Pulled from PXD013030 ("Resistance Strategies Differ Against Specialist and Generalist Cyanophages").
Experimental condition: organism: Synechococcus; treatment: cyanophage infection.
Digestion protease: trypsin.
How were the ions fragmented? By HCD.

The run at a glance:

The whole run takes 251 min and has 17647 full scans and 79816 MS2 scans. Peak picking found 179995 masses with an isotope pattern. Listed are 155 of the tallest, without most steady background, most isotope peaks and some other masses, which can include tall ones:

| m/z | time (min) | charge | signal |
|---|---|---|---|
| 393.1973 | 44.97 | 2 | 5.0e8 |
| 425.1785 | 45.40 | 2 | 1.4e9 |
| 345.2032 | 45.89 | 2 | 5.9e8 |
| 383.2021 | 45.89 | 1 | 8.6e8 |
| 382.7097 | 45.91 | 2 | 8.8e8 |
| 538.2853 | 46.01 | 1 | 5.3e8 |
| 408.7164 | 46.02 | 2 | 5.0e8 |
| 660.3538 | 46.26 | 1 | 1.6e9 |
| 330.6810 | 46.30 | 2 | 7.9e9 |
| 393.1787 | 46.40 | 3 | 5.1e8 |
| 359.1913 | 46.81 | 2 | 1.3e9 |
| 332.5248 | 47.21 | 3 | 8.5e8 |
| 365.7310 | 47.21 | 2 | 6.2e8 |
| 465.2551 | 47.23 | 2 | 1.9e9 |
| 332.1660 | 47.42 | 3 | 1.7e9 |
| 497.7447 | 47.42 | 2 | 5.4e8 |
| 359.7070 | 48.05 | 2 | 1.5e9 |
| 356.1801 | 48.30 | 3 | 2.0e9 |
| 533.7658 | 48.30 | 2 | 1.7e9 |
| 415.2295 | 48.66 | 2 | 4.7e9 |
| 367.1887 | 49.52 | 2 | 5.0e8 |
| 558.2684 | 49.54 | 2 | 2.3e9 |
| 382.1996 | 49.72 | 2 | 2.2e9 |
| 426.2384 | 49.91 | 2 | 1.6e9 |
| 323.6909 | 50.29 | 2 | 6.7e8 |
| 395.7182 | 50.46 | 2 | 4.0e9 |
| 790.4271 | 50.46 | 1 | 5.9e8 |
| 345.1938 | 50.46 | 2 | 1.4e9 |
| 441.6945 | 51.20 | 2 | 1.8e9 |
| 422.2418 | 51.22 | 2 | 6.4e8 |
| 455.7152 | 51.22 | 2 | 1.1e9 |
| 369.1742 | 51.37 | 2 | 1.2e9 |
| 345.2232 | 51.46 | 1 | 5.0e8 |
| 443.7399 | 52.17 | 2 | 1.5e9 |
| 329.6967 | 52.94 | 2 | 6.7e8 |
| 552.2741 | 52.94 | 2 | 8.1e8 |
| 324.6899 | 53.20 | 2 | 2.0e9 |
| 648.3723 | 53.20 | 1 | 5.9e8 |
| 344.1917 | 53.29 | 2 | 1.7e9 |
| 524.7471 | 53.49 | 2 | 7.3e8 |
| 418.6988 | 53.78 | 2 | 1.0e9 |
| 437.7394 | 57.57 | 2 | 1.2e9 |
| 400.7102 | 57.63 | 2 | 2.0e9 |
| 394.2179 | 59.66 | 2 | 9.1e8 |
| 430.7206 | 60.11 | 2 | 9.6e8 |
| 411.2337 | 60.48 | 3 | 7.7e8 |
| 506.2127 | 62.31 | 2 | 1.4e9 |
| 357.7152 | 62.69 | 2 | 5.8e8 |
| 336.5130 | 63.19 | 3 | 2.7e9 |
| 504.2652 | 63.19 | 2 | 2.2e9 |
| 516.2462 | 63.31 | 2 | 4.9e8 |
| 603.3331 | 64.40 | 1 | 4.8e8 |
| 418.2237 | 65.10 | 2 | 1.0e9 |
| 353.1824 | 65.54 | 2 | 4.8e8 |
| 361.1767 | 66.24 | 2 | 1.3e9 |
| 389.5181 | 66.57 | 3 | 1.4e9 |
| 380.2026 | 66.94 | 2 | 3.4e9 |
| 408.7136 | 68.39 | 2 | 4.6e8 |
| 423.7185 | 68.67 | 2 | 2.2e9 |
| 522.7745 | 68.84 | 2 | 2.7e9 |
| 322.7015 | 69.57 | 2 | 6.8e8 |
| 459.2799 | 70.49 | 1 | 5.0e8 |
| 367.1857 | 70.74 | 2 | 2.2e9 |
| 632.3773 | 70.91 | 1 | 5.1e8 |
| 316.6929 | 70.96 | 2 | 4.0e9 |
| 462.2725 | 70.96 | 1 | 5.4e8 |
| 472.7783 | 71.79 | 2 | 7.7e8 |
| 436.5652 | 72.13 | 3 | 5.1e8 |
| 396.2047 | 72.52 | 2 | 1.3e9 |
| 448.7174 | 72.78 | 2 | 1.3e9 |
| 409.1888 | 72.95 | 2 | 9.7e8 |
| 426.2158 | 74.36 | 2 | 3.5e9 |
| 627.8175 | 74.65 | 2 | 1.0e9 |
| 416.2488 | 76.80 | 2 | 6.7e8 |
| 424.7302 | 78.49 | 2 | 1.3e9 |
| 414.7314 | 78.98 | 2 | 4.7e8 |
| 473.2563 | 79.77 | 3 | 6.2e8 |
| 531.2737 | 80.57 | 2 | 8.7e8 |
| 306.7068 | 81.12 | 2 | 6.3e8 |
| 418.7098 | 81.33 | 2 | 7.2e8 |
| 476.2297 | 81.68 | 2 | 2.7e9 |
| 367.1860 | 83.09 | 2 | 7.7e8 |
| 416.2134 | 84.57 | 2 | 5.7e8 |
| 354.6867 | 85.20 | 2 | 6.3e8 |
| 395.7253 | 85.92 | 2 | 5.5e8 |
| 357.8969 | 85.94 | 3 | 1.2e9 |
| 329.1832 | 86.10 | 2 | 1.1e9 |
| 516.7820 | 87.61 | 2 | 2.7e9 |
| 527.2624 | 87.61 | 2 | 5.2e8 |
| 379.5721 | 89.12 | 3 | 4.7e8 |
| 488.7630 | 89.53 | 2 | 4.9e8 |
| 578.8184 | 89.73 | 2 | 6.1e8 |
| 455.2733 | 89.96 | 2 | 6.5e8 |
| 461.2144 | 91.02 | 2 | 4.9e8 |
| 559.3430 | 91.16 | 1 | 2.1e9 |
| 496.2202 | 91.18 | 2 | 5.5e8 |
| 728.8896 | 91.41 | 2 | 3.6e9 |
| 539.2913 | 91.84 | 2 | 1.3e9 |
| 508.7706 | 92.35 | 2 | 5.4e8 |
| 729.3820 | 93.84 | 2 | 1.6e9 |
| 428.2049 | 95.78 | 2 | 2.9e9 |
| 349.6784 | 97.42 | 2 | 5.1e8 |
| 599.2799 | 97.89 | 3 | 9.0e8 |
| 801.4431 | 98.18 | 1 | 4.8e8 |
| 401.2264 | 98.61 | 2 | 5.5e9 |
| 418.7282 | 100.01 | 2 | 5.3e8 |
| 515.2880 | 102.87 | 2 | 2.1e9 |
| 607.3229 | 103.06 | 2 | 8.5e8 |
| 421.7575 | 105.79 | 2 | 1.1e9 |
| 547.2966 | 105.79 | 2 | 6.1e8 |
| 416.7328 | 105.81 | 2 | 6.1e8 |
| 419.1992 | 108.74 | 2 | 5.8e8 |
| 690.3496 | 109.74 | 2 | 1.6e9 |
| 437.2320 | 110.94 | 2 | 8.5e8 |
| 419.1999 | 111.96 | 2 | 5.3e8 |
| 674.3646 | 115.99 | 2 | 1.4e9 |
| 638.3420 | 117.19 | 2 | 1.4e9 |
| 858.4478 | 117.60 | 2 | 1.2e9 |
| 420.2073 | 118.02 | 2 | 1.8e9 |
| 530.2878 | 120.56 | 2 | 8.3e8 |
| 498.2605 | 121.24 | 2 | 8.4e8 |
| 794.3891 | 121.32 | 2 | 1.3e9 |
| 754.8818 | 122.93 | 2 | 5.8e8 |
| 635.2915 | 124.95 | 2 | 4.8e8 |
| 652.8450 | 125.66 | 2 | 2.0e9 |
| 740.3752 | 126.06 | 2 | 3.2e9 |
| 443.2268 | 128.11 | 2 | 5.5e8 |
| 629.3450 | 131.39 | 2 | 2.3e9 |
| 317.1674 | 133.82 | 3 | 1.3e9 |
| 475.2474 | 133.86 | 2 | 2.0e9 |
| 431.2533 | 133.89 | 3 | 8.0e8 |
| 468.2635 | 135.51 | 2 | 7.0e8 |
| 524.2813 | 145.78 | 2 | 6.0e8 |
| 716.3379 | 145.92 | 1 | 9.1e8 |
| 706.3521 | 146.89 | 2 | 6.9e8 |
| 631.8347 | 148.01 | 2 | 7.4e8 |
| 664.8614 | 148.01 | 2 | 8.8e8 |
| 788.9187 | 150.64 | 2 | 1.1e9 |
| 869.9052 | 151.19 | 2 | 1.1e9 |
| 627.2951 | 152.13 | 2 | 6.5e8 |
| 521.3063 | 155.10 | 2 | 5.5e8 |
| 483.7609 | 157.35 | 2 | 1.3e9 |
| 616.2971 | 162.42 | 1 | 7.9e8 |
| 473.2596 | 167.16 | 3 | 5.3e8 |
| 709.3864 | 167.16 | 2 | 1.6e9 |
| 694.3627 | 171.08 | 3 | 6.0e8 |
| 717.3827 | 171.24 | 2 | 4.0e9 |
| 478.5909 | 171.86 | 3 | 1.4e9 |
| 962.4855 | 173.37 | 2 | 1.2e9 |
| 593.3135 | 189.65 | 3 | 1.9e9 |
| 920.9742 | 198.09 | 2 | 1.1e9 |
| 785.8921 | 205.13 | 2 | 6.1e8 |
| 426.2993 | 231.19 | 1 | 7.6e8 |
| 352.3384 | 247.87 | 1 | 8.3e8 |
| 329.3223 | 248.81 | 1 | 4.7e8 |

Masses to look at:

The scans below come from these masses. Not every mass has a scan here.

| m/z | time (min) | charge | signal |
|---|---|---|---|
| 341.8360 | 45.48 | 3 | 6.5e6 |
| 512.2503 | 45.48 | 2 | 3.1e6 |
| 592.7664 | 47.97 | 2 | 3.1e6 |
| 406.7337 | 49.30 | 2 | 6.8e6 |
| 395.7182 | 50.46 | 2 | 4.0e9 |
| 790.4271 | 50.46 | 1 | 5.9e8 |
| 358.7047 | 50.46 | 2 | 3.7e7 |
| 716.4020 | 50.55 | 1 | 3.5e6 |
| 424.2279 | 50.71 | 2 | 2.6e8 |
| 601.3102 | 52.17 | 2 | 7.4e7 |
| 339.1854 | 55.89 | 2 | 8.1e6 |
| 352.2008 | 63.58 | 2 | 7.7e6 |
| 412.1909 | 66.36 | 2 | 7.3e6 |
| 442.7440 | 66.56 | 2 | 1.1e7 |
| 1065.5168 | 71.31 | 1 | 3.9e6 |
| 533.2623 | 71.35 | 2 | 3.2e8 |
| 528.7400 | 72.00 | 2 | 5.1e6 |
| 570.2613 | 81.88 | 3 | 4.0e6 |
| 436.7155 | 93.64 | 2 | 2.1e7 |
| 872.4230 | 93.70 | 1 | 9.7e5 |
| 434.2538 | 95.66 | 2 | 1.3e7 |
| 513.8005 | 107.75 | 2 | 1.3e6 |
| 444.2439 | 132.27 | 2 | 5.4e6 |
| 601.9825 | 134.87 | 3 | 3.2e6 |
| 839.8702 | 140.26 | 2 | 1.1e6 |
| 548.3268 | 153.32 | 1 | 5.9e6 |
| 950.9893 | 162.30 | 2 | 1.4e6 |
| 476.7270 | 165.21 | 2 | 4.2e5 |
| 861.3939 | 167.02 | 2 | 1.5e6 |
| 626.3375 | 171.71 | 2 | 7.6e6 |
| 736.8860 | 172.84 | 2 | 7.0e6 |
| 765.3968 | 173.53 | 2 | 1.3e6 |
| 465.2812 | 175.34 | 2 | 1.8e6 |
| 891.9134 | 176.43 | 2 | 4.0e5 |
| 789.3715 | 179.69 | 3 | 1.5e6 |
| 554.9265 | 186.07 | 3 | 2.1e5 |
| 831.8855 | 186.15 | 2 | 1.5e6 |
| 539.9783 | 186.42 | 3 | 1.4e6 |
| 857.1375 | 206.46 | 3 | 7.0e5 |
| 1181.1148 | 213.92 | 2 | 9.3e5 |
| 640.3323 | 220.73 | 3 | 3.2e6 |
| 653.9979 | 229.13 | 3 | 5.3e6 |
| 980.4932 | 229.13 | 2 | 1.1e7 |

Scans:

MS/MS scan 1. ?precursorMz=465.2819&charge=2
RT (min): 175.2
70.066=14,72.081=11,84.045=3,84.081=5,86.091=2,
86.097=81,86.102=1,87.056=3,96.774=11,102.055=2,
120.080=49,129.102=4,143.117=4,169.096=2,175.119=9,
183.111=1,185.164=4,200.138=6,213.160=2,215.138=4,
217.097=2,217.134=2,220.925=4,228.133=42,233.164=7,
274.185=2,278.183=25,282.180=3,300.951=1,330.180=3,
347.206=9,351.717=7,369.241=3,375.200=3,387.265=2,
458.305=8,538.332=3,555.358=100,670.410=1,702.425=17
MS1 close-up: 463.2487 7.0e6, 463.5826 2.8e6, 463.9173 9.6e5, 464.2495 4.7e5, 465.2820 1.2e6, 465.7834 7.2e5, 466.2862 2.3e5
ID: GGLFPALVR 99%
Ion assignments: P immonium = 70.07, V immonium = 72.08, L/I immonium = 86.10, a_2 = 87.06, F immonium = 120.08, int(PA) = 169.10, y_1 = 175.12, int(LV-28) = 185.16, a_3 = 200.14, int(LV) = 213.16, b_3 = 228.13, y_2 = 274.19, y_5^2 = 278.18, int(PAL) = 282.18, a_4 = 347.21, y_6^2 = 351.72, b_4 = 375.20, y_3 = 387.27, y_4 = 458.31, y_5-17 = 538.33, y_5 = 555.36, y_6 = 702.43

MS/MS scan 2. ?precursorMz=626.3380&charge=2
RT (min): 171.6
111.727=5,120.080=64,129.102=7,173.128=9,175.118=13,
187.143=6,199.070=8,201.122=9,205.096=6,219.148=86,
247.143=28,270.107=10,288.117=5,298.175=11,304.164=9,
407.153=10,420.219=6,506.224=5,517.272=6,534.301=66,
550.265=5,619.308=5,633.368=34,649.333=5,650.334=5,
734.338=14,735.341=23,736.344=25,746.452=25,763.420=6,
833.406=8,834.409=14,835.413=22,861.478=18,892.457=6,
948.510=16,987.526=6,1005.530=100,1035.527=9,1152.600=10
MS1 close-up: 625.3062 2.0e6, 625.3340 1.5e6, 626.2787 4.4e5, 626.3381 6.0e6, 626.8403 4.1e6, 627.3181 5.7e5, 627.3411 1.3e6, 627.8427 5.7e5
ID: VFGSDIVPYVR 99%
Ion assignments: F immonium = 120.08, y_1 = 175.12, int(FG) = 205.10, a_2 = 219.15, b_2 = 247.14, b_3 = 304.16, int(FGSD) = 407.15, y_3-17 = 420.22, b_5 = 506.22, y_4-17 = 517.27, y_4 = 534.30, b_6 = 619.31, y_5 = 633.37, y_6 = 746.45, y_7 = 861.48, y_8 = 948.51, y_9-18 = 987.53, y_9 = 1005.53, y_10 = 1152.60

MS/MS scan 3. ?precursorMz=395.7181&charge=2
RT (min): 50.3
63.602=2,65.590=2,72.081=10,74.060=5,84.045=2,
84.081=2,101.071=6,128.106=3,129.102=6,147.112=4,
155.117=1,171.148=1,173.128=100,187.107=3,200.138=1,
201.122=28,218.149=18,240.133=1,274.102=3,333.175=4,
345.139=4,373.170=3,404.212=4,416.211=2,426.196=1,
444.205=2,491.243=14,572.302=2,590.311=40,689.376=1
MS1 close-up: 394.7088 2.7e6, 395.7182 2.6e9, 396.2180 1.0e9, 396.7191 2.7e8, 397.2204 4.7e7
ID: TVVSADAK 99%
Ion assignments: V immonium = 72.08, a_1 = 74.06, K-17 immonium = 84.08, y_1-18 = 129.10, y_1 = 147.11, a_2 = 173.13, int(VS) = 187.11, y_2-18 = 200.14, b_2 = 201.12, y_2 = 218.15, int(SAD) = 274.10, y_3 = 333.18, int(SADA) = 345.14, int(VSAD) = 373.17, y_4 = 404.21, y_5 = 491.24, y_6-18 = 572.30, y_6 = 590.31, y_7 = 689.38

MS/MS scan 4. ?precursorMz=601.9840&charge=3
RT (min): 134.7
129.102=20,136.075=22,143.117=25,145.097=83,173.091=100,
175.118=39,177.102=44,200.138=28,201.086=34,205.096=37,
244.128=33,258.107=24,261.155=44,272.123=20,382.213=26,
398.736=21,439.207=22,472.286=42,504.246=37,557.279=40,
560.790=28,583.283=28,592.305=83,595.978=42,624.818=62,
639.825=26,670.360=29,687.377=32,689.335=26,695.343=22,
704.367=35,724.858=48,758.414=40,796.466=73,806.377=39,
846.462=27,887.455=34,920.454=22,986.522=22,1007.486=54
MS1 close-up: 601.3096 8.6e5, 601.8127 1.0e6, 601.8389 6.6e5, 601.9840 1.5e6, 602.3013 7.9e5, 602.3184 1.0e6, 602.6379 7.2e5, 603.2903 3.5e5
ID: QVGIQLTEGDGPHPLSR 90%
Ion assignments: y_1 = 175.12, a_2 = 200.14, y_7^2 = 382.21, y_4 = 472.29, y_11^2 = 583.28, parent-18^3 = 595.98, y_12^2 = 639.83, y_13-17^2 = 695.34

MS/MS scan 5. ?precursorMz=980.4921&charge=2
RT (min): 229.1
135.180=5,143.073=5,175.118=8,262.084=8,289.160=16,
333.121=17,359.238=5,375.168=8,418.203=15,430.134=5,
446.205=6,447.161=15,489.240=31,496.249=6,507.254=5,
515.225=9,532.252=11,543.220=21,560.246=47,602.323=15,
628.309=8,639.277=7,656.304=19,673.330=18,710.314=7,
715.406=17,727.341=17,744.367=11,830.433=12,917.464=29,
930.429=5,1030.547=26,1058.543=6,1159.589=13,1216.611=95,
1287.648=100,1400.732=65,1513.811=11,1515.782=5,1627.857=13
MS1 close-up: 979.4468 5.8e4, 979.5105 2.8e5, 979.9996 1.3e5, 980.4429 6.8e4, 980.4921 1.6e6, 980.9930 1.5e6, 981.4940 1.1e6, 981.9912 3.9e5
ID: NAM[+15.9949]NLLAGELSDLLAENR 99%
Ion assignments: y_1 = 175.12, int(M[+15.9949]N) = 262.08, y_2 = 289.16, b_3 = 333.12, int(M[+15.9949]NL) = 375.17, y_3 = 418.20, b_4-17 = 430.13, int(AM[+15.9949]NL) = 446.21, b_4 = 447.16, y_4 = 489.24, b_5-64 = 496.25, a_5 = 532.25, b_5-17 = 543.22, b_5 = 560.25, y_5 = 602.32, b_6-17 = 656.30, b_6 = 673.33, y_6 = 715.41, b_7-17 = 727.34, b_7 = 744.37, y_7 = 830.43, y_8 = 917.46, b_9 = 930.43, y_9 = 1030.55, y_10 = 1159.59, y_11 = 1216.61, y_12 = 1287.65, y_13 = 1400.73, y_14 = 1513.81, y_15 = 1627.86

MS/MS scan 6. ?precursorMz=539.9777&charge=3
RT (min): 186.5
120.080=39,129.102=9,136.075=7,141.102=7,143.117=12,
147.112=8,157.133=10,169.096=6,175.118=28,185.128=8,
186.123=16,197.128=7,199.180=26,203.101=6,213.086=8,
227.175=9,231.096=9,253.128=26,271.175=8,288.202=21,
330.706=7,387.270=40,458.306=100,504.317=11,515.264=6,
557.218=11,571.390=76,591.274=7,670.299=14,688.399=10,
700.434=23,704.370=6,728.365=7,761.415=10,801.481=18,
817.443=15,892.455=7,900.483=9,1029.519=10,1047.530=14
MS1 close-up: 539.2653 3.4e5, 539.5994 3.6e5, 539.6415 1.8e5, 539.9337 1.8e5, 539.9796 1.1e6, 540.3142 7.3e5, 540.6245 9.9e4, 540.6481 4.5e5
ID: LIK[+57.0215]EFETELAVIR 45% or LIKE[+57.0215]FETELAVIR 10% or [+57.0215]-LIKEFETELAVIR 5%
Ion assignments (top candidate): F immonium = 120.08, int(LA-28) = 157.13, y_1 = 175.12, int(LA) = 185.13, a_2 = 199.18, int(ET-28) = 203.10, int(ET-18) = 213.09, b_2 = 227.18, int(ET) = 231.10, y_2 = 288.20, y_3 = 387.27, y_4 = 458.31, b_8-18^2 = 515.26, y_5 = 571.39, int(K[+57.0215]EFE) = 591.27, b_5 = 688.40, y_6 = 700.43, y_7 = 801.48, b_6 = 817.44, b_7-18 = 900.48, b_8-18 = 1029.52, b_8 = 1047.53

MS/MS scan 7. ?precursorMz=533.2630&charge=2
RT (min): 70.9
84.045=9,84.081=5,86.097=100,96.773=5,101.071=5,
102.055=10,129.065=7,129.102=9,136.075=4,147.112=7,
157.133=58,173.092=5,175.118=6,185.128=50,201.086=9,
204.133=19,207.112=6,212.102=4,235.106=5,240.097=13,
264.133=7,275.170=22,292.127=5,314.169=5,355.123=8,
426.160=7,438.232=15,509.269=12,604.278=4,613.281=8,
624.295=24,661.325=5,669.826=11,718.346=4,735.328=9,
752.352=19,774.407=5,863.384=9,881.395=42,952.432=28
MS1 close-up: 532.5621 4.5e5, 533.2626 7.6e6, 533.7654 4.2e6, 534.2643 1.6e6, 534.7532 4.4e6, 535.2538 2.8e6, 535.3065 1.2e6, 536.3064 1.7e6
ID: LAEQDAYAGK 99%
Ion assignments: E-18 immonium = 84.05, K-17 immonium = 84.08, L/I immonium = 86.10, Q immonium = 101.07, E immonium = 102.06, int(AG) = 129.07, y_1-18 = 129.10, Y immonium = 136.08, y_1 = 147.11, a_2 = 157.13, int(AE-28) = 173.09, b_2 = 185.13, int(AE) = 201.09, y_2 = 204.13, int(AY-28) = 207.11, int(AY) = 235.11, y_3 = 275.17, int(YAG) = 292.13, b_3 = 314.17, y_4 = 438.23, y_5 = 509.27, y_6 = 624.30, y_7-17 = 735.33, y_7 = 752.35, y_8-18 = 863.38, y_8 = 881.40, y_9 = 952.43

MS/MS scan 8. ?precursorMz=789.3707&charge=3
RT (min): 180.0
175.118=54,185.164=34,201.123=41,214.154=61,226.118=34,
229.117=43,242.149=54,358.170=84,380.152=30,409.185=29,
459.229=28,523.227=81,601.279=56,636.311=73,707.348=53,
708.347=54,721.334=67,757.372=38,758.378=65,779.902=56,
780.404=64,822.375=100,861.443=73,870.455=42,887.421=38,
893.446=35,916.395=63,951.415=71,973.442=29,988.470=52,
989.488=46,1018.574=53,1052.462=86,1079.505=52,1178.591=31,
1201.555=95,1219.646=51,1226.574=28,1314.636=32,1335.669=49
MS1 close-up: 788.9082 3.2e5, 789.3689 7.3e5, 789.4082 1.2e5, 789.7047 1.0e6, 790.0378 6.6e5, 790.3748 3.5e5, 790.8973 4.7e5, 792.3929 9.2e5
ID: LDGDDKLLTDDITEDALNSM[+15.9949]R 99%
Ion assignments: y_1 = 175.12, a_2 = 201.12, b_2 = 229.12, y_3 = 409.19, y_4-64 = 459.23, y_4 = 523.23, b_11^2 = 601.28, y_5 = 636.31, y_6 = 707.35, b_13^2 = 708.35, b_7 = 757.37, y_7-64 = 758.38, y_7 = 822.38, b_8 = 870.46, y_8-64 = 887.42, y_8 = 951.42, y_9-64 = 988.47, y_9 = 1052.46, b_11 = 1201.56, b_12 = 1314.64

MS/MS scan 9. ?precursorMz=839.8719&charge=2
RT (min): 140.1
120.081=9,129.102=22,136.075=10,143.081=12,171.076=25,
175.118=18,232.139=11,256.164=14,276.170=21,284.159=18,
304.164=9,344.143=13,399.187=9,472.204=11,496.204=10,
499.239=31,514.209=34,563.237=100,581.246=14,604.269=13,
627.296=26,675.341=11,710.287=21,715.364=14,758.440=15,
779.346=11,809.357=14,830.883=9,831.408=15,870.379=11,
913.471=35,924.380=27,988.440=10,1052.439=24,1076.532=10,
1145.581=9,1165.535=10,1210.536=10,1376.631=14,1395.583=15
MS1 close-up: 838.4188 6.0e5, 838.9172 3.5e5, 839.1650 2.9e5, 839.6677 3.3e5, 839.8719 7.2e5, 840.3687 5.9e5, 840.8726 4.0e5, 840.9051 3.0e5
ID: GPEGQSSWAN[+0.9840]GWVM[+15.9949]R 25% or GPEGQSSWAN[+0.9840]GW[+15.9949]VMR 10%
Ion assignments (top candidate): y_1 = 175.12, y_6 = 779.35, y_10 = 1210.54, y_12 = 1395.58

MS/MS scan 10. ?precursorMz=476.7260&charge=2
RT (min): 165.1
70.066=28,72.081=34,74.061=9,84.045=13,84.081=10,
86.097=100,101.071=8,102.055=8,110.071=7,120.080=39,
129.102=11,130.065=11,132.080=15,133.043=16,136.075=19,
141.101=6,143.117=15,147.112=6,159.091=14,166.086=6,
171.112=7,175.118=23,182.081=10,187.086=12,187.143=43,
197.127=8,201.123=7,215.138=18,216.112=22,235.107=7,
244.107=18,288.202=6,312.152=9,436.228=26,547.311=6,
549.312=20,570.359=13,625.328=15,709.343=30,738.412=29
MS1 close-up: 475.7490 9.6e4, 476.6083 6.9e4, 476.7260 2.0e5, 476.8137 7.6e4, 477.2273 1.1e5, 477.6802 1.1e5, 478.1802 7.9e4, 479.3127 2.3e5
ID: GWC[+57.0215]LGGFR 98%
Ion assignments: L/I immonium = 86.10, F immonium = 120.08, C(cam) immonium = 133.04, int(LG-28) = 143.12, W immonium = 159.09, int(LG) = 171.11, y_1 = 175.12, a_2 = 216.11, b_2 = 244.11, y_4 = 436.23, y_5 = 549.31, y_6 = 709.34

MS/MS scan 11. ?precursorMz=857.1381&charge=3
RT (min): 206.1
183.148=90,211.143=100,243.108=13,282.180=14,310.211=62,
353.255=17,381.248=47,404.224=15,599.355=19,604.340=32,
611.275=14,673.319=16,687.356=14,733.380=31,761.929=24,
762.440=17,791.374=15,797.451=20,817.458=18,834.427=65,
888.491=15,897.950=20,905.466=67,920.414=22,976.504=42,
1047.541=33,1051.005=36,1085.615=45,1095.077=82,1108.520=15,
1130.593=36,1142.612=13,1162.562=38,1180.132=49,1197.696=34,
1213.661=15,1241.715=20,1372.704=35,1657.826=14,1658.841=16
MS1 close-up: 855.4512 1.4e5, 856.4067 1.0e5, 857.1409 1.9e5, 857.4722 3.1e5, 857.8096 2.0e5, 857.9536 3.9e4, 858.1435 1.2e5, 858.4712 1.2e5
ID: PLVAPALLHGDLPIDAAATETVASAR 99%
Ion assignments: a_2 = 183.15, b_2 = 211.14, int(PAL) = 282.18, b_3 = 310.21, a_4 = 353.26, b_4 = 381.25, y_4 = 404.22, b_12^2 = 599.36, y_6 = 604.34, y_7 = 733.38, b_15^2 = 761.93, b_16^2 = 797.45, y_8 = 834.43, y_18^2 = 897.95, y_9 = 905.47, y_10 = 976.50, y_11 = 1047.54, y_22^2 = 1095.08, y_23^2 = 1130.59, y_12 = 1162.56, y_24^2 = 1180.13, b_12 = 1197.70, y_14 = 1372.70, y_17 = 1657.83, y_17 isotope = 1658.84

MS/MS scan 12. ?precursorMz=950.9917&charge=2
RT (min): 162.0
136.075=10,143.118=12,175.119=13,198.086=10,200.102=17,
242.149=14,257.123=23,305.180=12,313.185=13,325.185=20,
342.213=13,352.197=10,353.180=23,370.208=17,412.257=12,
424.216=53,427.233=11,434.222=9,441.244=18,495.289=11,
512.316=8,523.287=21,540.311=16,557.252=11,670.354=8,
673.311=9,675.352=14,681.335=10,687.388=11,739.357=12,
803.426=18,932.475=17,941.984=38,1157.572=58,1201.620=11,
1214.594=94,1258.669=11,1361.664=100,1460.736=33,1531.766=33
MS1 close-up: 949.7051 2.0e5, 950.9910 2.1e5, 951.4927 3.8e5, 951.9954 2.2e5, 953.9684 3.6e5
ID: QAGIAVFGPGAEGAQLEASK 99%
Ion assignments: b_2 = 200.10, int(QL) = 242.15, b_3 = 257.12, y_3 = 305.18, int(AQL) = 313.19, a_4 = 342.21, b_4-18 = 352.20, b_4-17 = 353.18, b_4 = 370.21, b_5-17 = 424.22, y_4 = 434.22, b_5 = 441.24, a_6 = 512.32, b_6-17 = 523.29, b_6 = 540.31, b_7-17 = 670.35, y_14^2 = 681.34, b_7 = 687.39, y_8 = 803.43, y_9 = 932.48, parent-18^2 = 941.98, y_12 = 1157.57, y_13 = 1214.59, y_14 = 1361.66, y_15 = 1460.74, y_16 = 1531.77

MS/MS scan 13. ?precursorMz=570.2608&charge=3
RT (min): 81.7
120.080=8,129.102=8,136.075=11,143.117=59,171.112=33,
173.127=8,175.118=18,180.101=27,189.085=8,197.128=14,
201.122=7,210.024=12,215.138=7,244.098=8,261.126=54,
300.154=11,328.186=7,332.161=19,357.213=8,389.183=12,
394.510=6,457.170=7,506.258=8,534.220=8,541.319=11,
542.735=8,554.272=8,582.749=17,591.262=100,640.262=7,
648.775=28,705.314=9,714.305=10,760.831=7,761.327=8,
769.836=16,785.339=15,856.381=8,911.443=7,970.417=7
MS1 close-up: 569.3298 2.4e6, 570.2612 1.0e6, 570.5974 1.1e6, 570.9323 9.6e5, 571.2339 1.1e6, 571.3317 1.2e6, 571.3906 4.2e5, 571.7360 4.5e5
ID: AVELDPNNAAC[+57.0215]HQNR 90%
Ion assignments: a_2 = 143.12, b_2 = 171.11, y_1 = 175.12, b_3 = 300.15, y_9-17^2 = 534.22, y_9^2 = 542.74, y_4 = 554.27, y_10-17^2 = 582.75, y_10^2 = 591.26, y_11-17^2 = 640.26, y_11^2 = 648.78, y_12^2 = 705.31, y_5 = 714.31, y_13-18^2 = 760.83, y_13-17^2 = 761.33, y_13^2 = 769.84, y_6 = 785.34, y_7 = 856.38, y_8 = 970.42

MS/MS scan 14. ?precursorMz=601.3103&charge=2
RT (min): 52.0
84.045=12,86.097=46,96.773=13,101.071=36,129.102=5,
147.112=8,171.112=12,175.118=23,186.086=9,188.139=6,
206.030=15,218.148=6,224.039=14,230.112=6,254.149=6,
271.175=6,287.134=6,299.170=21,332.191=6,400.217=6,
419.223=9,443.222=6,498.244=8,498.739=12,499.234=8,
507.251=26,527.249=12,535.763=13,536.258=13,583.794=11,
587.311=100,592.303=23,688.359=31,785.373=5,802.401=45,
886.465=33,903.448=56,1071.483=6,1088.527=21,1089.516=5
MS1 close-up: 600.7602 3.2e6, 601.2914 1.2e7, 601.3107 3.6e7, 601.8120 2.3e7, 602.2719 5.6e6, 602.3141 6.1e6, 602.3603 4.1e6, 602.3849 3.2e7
ID: IGQTNTPASGGAK 99%
Ion assignments: Q-17 immonium = 84.05, L/I immonium = 86.10, Q immonium = 101.07, y_1-18 = 129.10, y_1 = 147.11, b_2 = 171.11, int(GQ) = 186.09, y_2 = 218.15, int(QT) = 230.11, a_3 = 271.18, int(GQT) = 287.13, b_3 = 299.17, y_4 = 332.19, b_4 = 400.22, y_5 = 419.22, y_10-18^2 = 443.22, y_11-18^2 = 507.25, y_12-18^2 = 535.76, y_12-17^2 = 536.26, y_7 = 587.31, parent-18^2 = 592.30, y_8 = 688.36, y_9-17 = 785.37, y_9 = 802.40, y_10 = 903.45, y_12 = 1088.53

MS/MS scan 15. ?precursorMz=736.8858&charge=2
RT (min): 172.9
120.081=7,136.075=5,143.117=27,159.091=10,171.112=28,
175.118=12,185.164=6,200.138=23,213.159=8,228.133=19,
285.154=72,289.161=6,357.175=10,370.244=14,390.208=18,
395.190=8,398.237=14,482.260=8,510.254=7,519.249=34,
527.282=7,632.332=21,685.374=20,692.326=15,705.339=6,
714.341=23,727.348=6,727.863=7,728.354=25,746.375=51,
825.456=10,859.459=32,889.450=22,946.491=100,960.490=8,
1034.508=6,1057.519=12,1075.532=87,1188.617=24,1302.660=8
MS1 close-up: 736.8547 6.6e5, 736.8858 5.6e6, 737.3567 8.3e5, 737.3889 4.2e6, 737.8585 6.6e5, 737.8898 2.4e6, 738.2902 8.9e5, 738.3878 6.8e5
ID: GLNLESLNIETNR 99%
Ion assignments: a_2 = 143.12, b_2 = 171.11, y_1 = 175.12, int(LN-28) = 200.14, int(LN) = 228.13, b_3 = 285.15, y_2 = 289.16, int(NLE) = 357.18, a_4 = 370.24, y_3 = 390.21, b_4 = 398.24, b_5-17 = 510.25, y_4 = 519.25, b_5 = 527.28, y_5 = 632.33, y_6 = 746.38, y_7 = 859.46, y_8 = 946.49, y_9-18 = 1057.52, y_9 = 1075.53, y_10 = 1188.62, y_11 = 1302.66

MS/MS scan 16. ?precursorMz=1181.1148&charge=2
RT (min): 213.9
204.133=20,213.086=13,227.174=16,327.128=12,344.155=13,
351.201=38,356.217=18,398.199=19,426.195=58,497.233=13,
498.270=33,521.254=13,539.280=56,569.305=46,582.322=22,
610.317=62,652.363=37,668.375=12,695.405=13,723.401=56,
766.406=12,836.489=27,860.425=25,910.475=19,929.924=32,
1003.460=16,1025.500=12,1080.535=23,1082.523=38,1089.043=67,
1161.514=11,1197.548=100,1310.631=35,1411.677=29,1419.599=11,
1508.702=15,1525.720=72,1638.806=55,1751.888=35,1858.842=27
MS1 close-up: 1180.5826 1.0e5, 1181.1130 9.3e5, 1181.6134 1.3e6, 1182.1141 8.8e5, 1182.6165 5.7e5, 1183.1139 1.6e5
ID: none found

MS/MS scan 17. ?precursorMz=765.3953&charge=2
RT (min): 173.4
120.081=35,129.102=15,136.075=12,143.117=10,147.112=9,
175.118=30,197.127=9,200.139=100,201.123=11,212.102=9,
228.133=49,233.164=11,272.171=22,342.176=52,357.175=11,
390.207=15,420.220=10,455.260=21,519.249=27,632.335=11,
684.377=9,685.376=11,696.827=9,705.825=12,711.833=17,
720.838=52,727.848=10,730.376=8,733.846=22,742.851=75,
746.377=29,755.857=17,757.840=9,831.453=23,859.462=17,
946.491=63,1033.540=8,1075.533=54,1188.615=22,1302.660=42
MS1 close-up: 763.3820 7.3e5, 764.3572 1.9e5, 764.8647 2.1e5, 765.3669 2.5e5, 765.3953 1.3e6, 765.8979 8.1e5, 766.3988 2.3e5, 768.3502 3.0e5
Against scan 15, this peptide measures about 57.02 Da heavier. Shared peaks include that scan's y_4, y_5, y_6, y_7, y_8, y_9, y_10 and y_11. Moved by the same mass: scan 15's b_2 to 228.13, b_3 to 342.18, b_4 to 455.26.
ID: [+57.0215]-GLNLESLNIETNR 70%
Ion assignments: y_1 = 175.12, a_2 = 200.14, int(SL) = 201.12, b_2 = 228.13, b_3 = 342.18, int(NLE) = 357.18, y_3 = 390.21, b_4 = 455.26, y_4 = 519.25, y_5 = 632.34, y_6 = 746.38, y_7 = 859.46, y_8 = 946.49, y_9 = 1075.53, y_10 = 1188.62, y_11 = 1302.66

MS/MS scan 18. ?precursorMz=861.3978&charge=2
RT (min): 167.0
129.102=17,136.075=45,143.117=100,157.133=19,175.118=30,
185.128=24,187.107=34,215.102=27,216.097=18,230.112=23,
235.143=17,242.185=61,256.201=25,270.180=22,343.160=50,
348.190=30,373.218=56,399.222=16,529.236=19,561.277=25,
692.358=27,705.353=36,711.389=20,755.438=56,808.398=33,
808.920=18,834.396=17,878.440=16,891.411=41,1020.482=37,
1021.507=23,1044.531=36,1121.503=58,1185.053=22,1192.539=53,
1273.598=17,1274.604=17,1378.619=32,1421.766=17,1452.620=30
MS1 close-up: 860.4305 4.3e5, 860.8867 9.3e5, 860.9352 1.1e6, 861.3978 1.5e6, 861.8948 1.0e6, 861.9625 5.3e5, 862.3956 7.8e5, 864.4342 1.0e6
ID: DVQWATEGC[+57.0215]LGMPTR at M+1 99%
Ion assignments: y_1 = 175.12, a_2 = 187.11, b_2 = 215.10, b_3 = 343.16, y_3 = 373.22, b_4 = 529.24, y_5 = 561.28, y_7 = 834.40, y_8 = 891.41, y_10 = 1121.50, y_11 = 1192.54, y_12 = 1378.62

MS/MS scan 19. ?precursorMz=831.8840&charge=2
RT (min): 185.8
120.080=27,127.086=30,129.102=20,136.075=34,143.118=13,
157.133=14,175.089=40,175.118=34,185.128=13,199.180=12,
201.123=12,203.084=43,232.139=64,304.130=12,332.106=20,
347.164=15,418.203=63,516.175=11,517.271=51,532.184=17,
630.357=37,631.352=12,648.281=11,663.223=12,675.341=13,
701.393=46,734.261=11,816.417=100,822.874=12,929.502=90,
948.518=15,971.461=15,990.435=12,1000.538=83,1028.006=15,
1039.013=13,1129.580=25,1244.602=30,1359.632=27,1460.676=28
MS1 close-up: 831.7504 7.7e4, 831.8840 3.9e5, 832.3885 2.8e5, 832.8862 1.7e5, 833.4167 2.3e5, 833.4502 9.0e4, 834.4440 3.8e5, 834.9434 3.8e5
ID: AMTDDEALDALVADGR 99%
Ion assignments: int(AL-28) = 157.13, a_2 = 175.09, y_1 = 175.12, int(AL) = 185.13, b_2 = 203.08, y_2 = 232.14, b_3 = 304.13, int(TDD) = 332.11, y_3 = 347.16, y_4 = 418.20, b_5-18 = 516.18, y_5 = 517.27, y_6 = 630.36, b_6 = 663.22, y_7 = 701.39, b_7 = 734.26, y_8 = 816.42, parent-18^2 = 822.87, y_9 = 929.50, y_10 = 1000.54, y_11 = 1129.58, y_12 = 1244.60, y_13 = 1359.63, y_14 = 1460.68

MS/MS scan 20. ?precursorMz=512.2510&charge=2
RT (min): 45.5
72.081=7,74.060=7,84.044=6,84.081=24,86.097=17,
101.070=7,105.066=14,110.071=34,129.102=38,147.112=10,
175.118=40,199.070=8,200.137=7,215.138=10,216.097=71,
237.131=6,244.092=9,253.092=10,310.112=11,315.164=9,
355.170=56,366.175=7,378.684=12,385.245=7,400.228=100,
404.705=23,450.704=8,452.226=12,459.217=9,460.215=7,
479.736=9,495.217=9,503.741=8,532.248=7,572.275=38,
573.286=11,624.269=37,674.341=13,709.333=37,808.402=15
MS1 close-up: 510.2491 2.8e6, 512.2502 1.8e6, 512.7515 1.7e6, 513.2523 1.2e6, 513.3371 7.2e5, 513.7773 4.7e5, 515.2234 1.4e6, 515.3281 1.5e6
ID: SQVHGDPQR 99%
Ion assignments: V immonium = 72.08, Q-17 immonium = 84.04, Q immonium = 101.07, H immonium = 110.07, y_1 = 175.12, b_2-17 = 199.07, b_2 = 216.10, int(VH) = 237.13, int(HGD) = 310.11, b_3 = 315.16, y_6^2 = 355.17, y_3 = 400.23, y_7^2 = 404.71, b_4 = 452.23, parent-17^2 = 503.74, y_5 = 572.28, b_6 = 624.27, y_6 = 709.33, y_7 = 808.40

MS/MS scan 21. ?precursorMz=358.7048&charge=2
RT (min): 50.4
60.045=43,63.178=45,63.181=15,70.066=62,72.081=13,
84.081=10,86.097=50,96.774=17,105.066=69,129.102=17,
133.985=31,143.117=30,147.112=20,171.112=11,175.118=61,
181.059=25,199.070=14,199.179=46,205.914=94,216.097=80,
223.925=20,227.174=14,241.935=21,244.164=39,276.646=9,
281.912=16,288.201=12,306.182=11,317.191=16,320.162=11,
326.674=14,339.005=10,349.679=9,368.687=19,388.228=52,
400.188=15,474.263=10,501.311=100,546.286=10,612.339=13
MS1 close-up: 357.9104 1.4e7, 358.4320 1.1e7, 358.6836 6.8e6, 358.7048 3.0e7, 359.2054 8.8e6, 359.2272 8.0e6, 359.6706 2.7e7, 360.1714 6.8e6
ID: SQLAAAR 98%
Ion assignments: a_1 = 60.05, L/I immonium = 86.10, y_1 = 175.12, b_2-17 = 199.07, b_2 = 216.10, y_3 = 317.19, y_4 = 388.23, y_5 = 501.31, y_6-17 = 612.34

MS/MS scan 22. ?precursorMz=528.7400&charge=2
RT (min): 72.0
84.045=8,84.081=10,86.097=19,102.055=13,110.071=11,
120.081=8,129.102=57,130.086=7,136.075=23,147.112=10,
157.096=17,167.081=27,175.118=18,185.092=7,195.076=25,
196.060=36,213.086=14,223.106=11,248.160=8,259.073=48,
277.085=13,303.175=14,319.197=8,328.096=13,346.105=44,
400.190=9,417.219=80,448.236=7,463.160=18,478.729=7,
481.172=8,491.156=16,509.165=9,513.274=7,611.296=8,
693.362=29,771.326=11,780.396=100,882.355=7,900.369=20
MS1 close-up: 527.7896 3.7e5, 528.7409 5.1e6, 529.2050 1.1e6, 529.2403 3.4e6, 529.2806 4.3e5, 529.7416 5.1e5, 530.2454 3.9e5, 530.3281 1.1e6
ID: EM[+15.9949]SYINQR 99%
Ion assignments: E-18 immonium = 84.05, L/I immonium = 86.10, a_1 = 102.06, Y immonium = 136.08, y_1 = 175.12, b_2-64 = 213.09, b_2-18 = 259.07, b_2 = 277.09, y_2 = 303.18, b_3-18 = 346.11, y_3-17 = 400.19, y_3 = 417.22, b_4-18 = 509.17, y_4-17 = 513.27, y_5 = 693.36, y_6 = 780.40, b_7 = 882.36

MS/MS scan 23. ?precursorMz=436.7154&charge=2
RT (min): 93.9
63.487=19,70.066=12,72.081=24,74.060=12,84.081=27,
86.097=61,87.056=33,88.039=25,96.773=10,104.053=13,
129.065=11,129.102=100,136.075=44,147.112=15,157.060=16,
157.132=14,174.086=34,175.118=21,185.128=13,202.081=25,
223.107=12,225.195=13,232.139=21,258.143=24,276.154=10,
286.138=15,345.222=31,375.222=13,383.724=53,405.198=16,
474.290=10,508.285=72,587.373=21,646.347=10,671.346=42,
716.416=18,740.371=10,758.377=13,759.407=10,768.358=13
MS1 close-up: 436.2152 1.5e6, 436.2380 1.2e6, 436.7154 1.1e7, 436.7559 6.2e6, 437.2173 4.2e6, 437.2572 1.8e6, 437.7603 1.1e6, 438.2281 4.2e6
ID: NSYYLGR 99%
Ion assignments: L/I immonium = 86.10, a_1 = 87.06, Y immonium = 136.08, a_2 = 174.09, y_1 = 175.12, b_2 = 202.08, y_2 = 232.14, y_3 = 345.22, y_4 = 508.29, y_5 = 671.35, y_6-18 = 740.37, y_6 = 758.38

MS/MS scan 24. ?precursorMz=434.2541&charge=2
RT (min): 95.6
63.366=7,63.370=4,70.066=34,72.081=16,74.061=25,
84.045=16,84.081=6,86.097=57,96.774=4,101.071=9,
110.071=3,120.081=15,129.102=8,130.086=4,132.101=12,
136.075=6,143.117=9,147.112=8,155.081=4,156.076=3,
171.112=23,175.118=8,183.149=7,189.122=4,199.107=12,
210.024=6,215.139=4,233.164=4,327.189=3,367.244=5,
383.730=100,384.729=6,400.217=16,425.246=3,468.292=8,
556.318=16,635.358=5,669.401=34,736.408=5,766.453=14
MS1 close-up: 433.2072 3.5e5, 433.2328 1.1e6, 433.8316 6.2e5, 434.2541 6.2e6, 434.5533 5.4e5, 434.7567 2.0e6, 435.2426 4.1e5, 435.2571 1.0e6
ID: TPLRPGGGI 99%
Ion assignments: P immonium = 70.07, a_1 = 74.06, L/I immonium = 86.10, y_1 = 132.10, int(PG) = 155.08, a_2 = 171.11, y_2 = 189.12, b_2 = 199.11, int(PLR) = 367.24, y_8^2 = 383.73, y_5 = 400.22, parent-18^2 = 425.25, b_4 = 468.29, y_6 = 556.32, y_7 = 669.40, b_8 = 736.41, y_8 = 766.45

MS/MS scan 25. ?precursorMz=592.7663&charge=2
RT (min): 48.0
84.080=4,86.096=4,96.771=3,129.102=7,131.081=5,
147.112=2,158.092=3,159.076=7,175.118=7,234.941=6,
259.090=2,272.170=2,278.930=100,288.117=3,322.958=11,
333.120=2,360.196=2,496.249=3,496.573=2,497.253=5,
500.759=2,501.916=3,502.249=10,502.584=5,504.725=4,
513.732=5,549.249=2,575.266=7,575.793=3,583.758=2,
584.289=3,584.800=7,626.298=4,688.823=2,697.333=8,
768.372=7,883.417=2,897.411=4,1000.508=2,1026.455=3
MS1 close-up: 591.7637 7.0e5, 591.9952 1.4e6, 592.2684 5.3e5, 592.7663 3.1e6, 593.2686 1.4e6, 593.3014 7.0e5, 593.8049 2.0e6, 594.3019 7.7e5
ID: SAEEAAEHNAR 99%
Ion assignments: a_2 = 131.08, y_1-17 = 158.09, b_2 = 159.08, y_1 = 175.12, b_3 = 288.12, y_3 = 360.20, y_4 = 497.25, y_9-18^2 = 504.73, y_9^2 = 513.73, y_10^2 = 549.25, parent-18^2 = 583.76, y_5 = 626.30, y_6 = 697.33, y_7 = 768.37, y_8 = 897.41, y_9 = 1026.46

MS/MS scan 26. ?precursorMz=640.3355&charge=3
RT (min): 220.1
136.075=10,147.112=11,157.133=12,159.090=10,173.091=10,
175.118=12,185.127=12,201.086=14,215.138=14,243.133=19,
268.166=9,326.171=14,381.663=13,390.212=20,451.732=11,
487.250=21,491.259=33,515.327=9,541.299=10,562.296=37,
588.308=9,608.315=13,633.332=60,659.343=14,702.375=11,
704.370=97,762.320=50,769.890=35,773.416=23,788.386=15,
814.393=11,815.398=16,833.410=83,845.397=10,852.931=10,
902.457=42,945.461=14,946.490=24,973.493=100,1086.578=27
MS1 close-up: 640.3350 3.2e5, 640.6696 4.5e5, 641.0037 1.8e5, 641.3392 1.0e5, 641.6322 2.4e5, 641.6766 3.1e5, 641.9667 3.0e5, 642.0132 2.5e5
ID: KPLDFTAEALEAAATGWK 99%
Ion assignments: y_1 = 147.11, int(AL-28) = 157.13, W immonium = 159.09, int(TA) = 173.09, int(AL) = 185.13, int(AE) = 201.09, int(LE-28) = 215.14, int(LE) = 243.13, int(PLD) = 326.17, y_3 = 390.21, b_8^2 = 451.73, b_9^2 = 487.25, y_4 = 491.26, y_5 = 562.30, b_11^2 = 608.32, y_6 = 633.33, b_6 = 702.38, y_7 = 704.37, b_7 = 773.42, y_8-18 = 815.40, y_8 = 833.41, b_8 = 902.46, y_9 = 946.49, b_9 = 973.49, b_10 = 1086.58

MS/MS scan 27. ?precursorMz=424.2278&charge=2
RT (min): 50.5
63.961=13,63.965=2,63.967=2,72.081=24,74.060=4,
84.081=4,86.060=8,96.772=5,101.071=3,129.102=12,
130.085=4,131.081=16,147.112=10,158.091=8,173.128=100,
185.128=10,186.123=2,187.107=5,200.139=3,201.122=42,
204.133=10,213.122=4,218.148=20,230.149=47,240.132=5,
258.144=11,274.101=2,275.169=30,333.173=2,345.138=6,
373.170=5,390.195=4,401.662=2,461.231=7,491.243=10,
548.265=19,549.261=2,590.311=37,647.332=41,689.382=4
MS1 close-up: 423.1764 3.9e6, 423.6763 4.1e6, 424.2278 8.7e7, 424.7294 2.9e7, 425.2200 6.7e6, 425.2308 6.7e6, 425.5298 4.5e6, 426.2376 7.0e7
ID: TVVSAD[+57.0215]AK 45% or TVVSADAK[+57.0215] 15% or [+57.0215]-TVVSADAK 10%
Ion assignments (top candidate): V immonium = 72.08, a_1 = 74.06, K-17 immonium = 84.08, y_1-18 = 129.10, y_1-17 = 130.09, y_1 = 147.11, a_2 = 173.13, int(VS) = 187.11, y_2-18 = 200.14, b_2 = 201.12, y_2 = 218.15, int(VSA-18) = 240.13, int(VSA) = 258.14, y_3-17 = 373.17, y_3 = 390.20, y_4 = 461.23, y_5 = 548.27, y_6 = 647.33

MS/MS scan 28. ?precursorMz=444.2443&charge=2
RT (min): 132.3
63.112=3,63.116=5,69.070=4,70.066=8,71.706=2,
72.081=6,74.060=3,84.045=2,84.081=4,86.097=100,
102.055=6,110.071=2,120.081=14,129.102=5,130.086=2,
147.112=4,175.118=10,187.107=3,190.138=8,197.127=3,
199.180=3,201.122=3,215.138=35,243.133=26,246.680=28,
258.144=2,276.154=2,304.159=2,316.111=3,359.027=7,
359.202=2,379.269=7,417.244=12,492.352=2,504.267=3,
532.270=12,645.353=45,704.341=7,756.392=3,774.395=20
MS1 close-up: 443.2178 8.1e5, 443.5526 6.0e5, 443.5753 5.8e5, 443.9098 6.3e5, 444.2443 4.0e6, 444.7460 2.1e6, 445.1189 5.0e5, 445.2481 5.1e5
ID: IELDLER 99%
Ion assignments: E-18 immonium = 84.05, L/I immonium = 86.10, E immonium = 102.06, y_1 = 175.12, a_2 = 215.14, b_2 = 243.13, y_2 = 304.16, y_3 = 417.24, y_4 = 532.27, y_5 = 645.35, y_6-18 = 756.39, y_6 = 774.40

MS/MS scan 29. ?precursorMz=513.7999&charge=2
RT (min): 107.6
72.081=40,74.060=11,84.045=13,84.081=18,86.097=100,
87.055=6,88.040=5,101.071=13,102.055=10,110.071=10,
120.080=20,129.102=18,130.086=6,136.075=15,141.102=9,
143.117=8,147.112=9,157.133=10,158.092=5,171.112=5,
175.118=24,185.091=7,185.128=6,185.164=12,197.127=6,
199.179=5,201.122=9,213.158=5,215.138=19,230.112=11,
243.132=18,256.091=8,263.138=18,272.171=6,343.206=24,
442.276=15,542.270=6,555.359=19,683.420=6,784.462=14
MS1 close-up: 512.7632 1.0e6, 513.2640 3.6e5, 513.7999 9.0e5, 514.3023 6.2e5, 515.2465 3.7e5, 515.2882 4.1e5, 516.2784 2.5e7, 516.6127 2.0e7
ID: LETQLVPAR 99%
Ion assignments: V immonium = 72.08, T immonium = 74.06, E-18 immonium = 84.05, L/I immonium = 86.10, Q immonium = 101.07, E immonium = 102.06, y_1-17 = 158.09, y_1 = 175.12, int(LV-28) = 185.16, int(VP) = 197.13, int(LV) = 213.16, a_2 = 215.14, int(TQ) = 230.11, b_2 = 243.13, y_3 = 343.21, y_4 = 442.28, y_5 = 555.36, y_6 = 683.42, y_7 = 784.46

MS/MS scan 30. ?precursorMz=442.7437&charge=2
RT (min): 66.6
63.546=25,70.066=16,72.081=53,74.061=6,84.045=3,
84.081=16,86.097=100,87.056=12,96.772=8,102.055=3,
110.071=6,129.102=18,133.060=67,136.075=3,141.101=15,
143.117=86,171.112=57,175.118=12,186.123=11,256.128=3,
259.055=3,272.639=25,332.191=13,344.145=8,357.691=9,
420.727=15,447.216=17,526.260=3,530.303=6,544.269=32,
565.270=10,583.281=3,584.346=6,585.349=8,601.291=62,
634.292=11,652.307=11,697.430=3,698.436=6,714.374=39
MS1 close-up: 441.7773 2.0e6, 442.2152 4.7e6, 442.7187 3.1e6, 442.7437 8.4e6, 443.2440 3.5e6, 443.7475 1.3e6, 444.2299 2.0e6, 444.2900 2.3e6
ID: AVIGPN[+0.9840]GAGK 99%
Ion assignments: P immonium = 70.07, V immonium = 72.08, K-17 immonium = 84.08, L/I immonium = 86.10, y_1-18 = 129.10, a_2 = 143.12, b_2 = 171.11, y_2-18 = 186.12, y_6^2 = 272.64, y_4 = 332.19, y_8^2 = 357.69, y_5 = 447.22, y_6 = 544.27, y_7 = 601.29, y_8 = 714.37

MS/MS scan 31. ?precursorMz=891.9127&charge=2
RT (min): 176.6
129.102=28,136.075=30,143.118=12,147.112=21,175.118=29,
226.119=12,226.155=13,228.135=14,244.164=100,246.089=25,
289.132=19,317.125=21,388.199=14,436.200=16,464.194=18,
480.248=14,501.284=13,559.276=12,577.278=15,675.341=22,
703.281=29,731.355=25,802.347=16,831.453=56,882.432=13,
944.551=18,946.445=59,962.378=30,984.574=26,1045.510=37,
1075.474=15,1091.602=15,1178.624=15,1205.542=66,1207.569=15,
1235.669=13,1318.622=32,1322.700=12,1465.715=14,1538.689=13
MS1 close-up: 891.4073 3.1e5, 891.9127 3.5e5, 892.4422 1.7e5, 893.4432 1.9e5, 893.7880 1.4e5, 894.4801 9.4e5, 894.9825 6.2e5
ID: GMGAFLC[+57.0215]VSQGSDLDPK at M+1 99%
Ion assignments: y_1-18 = 129.10, y_1 = 147.11, y_2-18 = 226.16, y_2 = 244.16, b_3 = 246.09, a_4 = 289.13, b_4 = 317.13, a_5 = 436.20, b_5 = 464.19, b_6 = 577.28, y_7 = 731.36, y_9 = 946.45, y_10 = 1045.51, y_11 = 1205.54, y_12 = 1318.62

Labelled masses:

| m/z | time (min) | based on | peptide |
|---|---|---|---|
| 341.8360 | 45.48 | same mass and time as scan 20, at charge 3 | SQVHGDPQR |
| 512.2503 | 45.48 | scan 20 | SQVHGDPQR |
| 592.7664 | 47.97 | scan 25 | SAEEAAEHNAR |
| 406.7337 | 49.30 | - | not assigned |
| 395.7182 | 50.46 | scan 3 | TVVSADAK |
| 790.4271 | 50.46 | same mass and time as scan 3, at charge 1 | TVVSADAK |
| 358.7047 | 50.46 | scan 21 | SQLAAAR |
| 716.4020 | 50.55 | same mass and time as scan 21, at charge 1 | SQLAAAR |
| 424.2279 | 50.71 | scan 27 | TVVSAD[+57.0215]AK (only a guess) |
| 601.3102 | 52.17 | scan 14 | IGQTNTPASGGAK |
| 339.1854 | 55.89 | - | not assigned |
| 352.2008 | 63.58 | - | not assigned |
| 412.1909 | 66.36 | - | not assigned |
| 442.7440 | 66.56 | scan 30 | AVIGPN[+0.9840]GAGK |
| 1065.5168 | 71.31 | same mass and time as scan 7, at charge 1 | LAEQDAYAGK |
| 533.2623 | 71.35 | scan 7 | LAEQDAYAGK |
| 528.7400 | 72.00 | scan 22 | EM[+15.9949]SYINQR |
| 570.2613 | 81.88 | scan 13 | AVELDPNNAAC[+57.0215]HQNR |
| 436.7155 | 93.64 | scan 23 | NSYYLGR |
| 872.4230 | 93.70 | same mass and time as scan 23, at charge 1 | NSYYLGR |
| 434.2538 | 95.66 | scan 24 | TPLRPGGGI |
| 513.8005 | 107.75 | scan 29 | LETQLVPAR |
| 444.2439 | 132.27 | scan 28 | IELDLER |
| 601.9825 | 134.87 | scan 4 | QVGIQLTEGDGPHPLSR |
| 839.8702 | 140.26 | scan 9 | GPEGQSSWAN[+0.9840]GWVM[+15.9949]R (only a guess) |
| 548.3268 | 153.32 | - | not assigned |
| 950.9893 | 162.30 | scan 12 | QAGIAVFGPGAEGAQLEASK |
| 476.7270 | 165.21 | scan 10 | GWC[+57.0215]LGGFR |
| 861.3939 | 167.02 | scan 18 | DVQWATEGC[+57.0215]LGMPTR at M+1 |
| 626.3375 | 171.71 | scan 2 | VFGSDIVPYVR |
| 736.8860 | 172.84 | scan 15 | GLNLESLNIETNR |
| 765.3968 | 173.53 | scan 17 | [+57.0215]-GLNLESLNIETNR (uncertain) |
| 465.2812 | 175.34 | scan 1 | GGLFPALVR |
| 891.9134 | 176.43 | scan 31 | GMGAFLC[+57.0215]VSQGSDLDPK at M+1 |
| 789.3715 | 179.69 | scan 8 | LDGDDKLLTDDITEDALNSM[+15.9949]R |
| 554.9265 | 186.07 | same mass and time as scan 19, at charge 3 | AMTDDEALDALVADGR |
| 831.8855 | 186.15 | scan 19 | AMTDDEALDALVADGR |
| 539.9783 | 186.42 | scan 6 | LIK[+57.0215]EFETELAVIR (only a guess) |
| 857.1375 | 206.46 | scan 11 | PLVAPALLHGDLPIDAAATETVASAR |
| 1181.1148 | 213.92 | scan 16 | not assigned |
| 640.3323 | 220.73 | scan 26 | KPLDFTAEALEAAATGWK |
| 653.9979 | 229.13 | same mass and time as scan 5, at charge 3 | NAM[+15.9949]NLLAGELSDLLAENR |
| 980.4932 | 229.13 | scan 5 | NAM[+15.9949]NLLAGELSDLLAENR |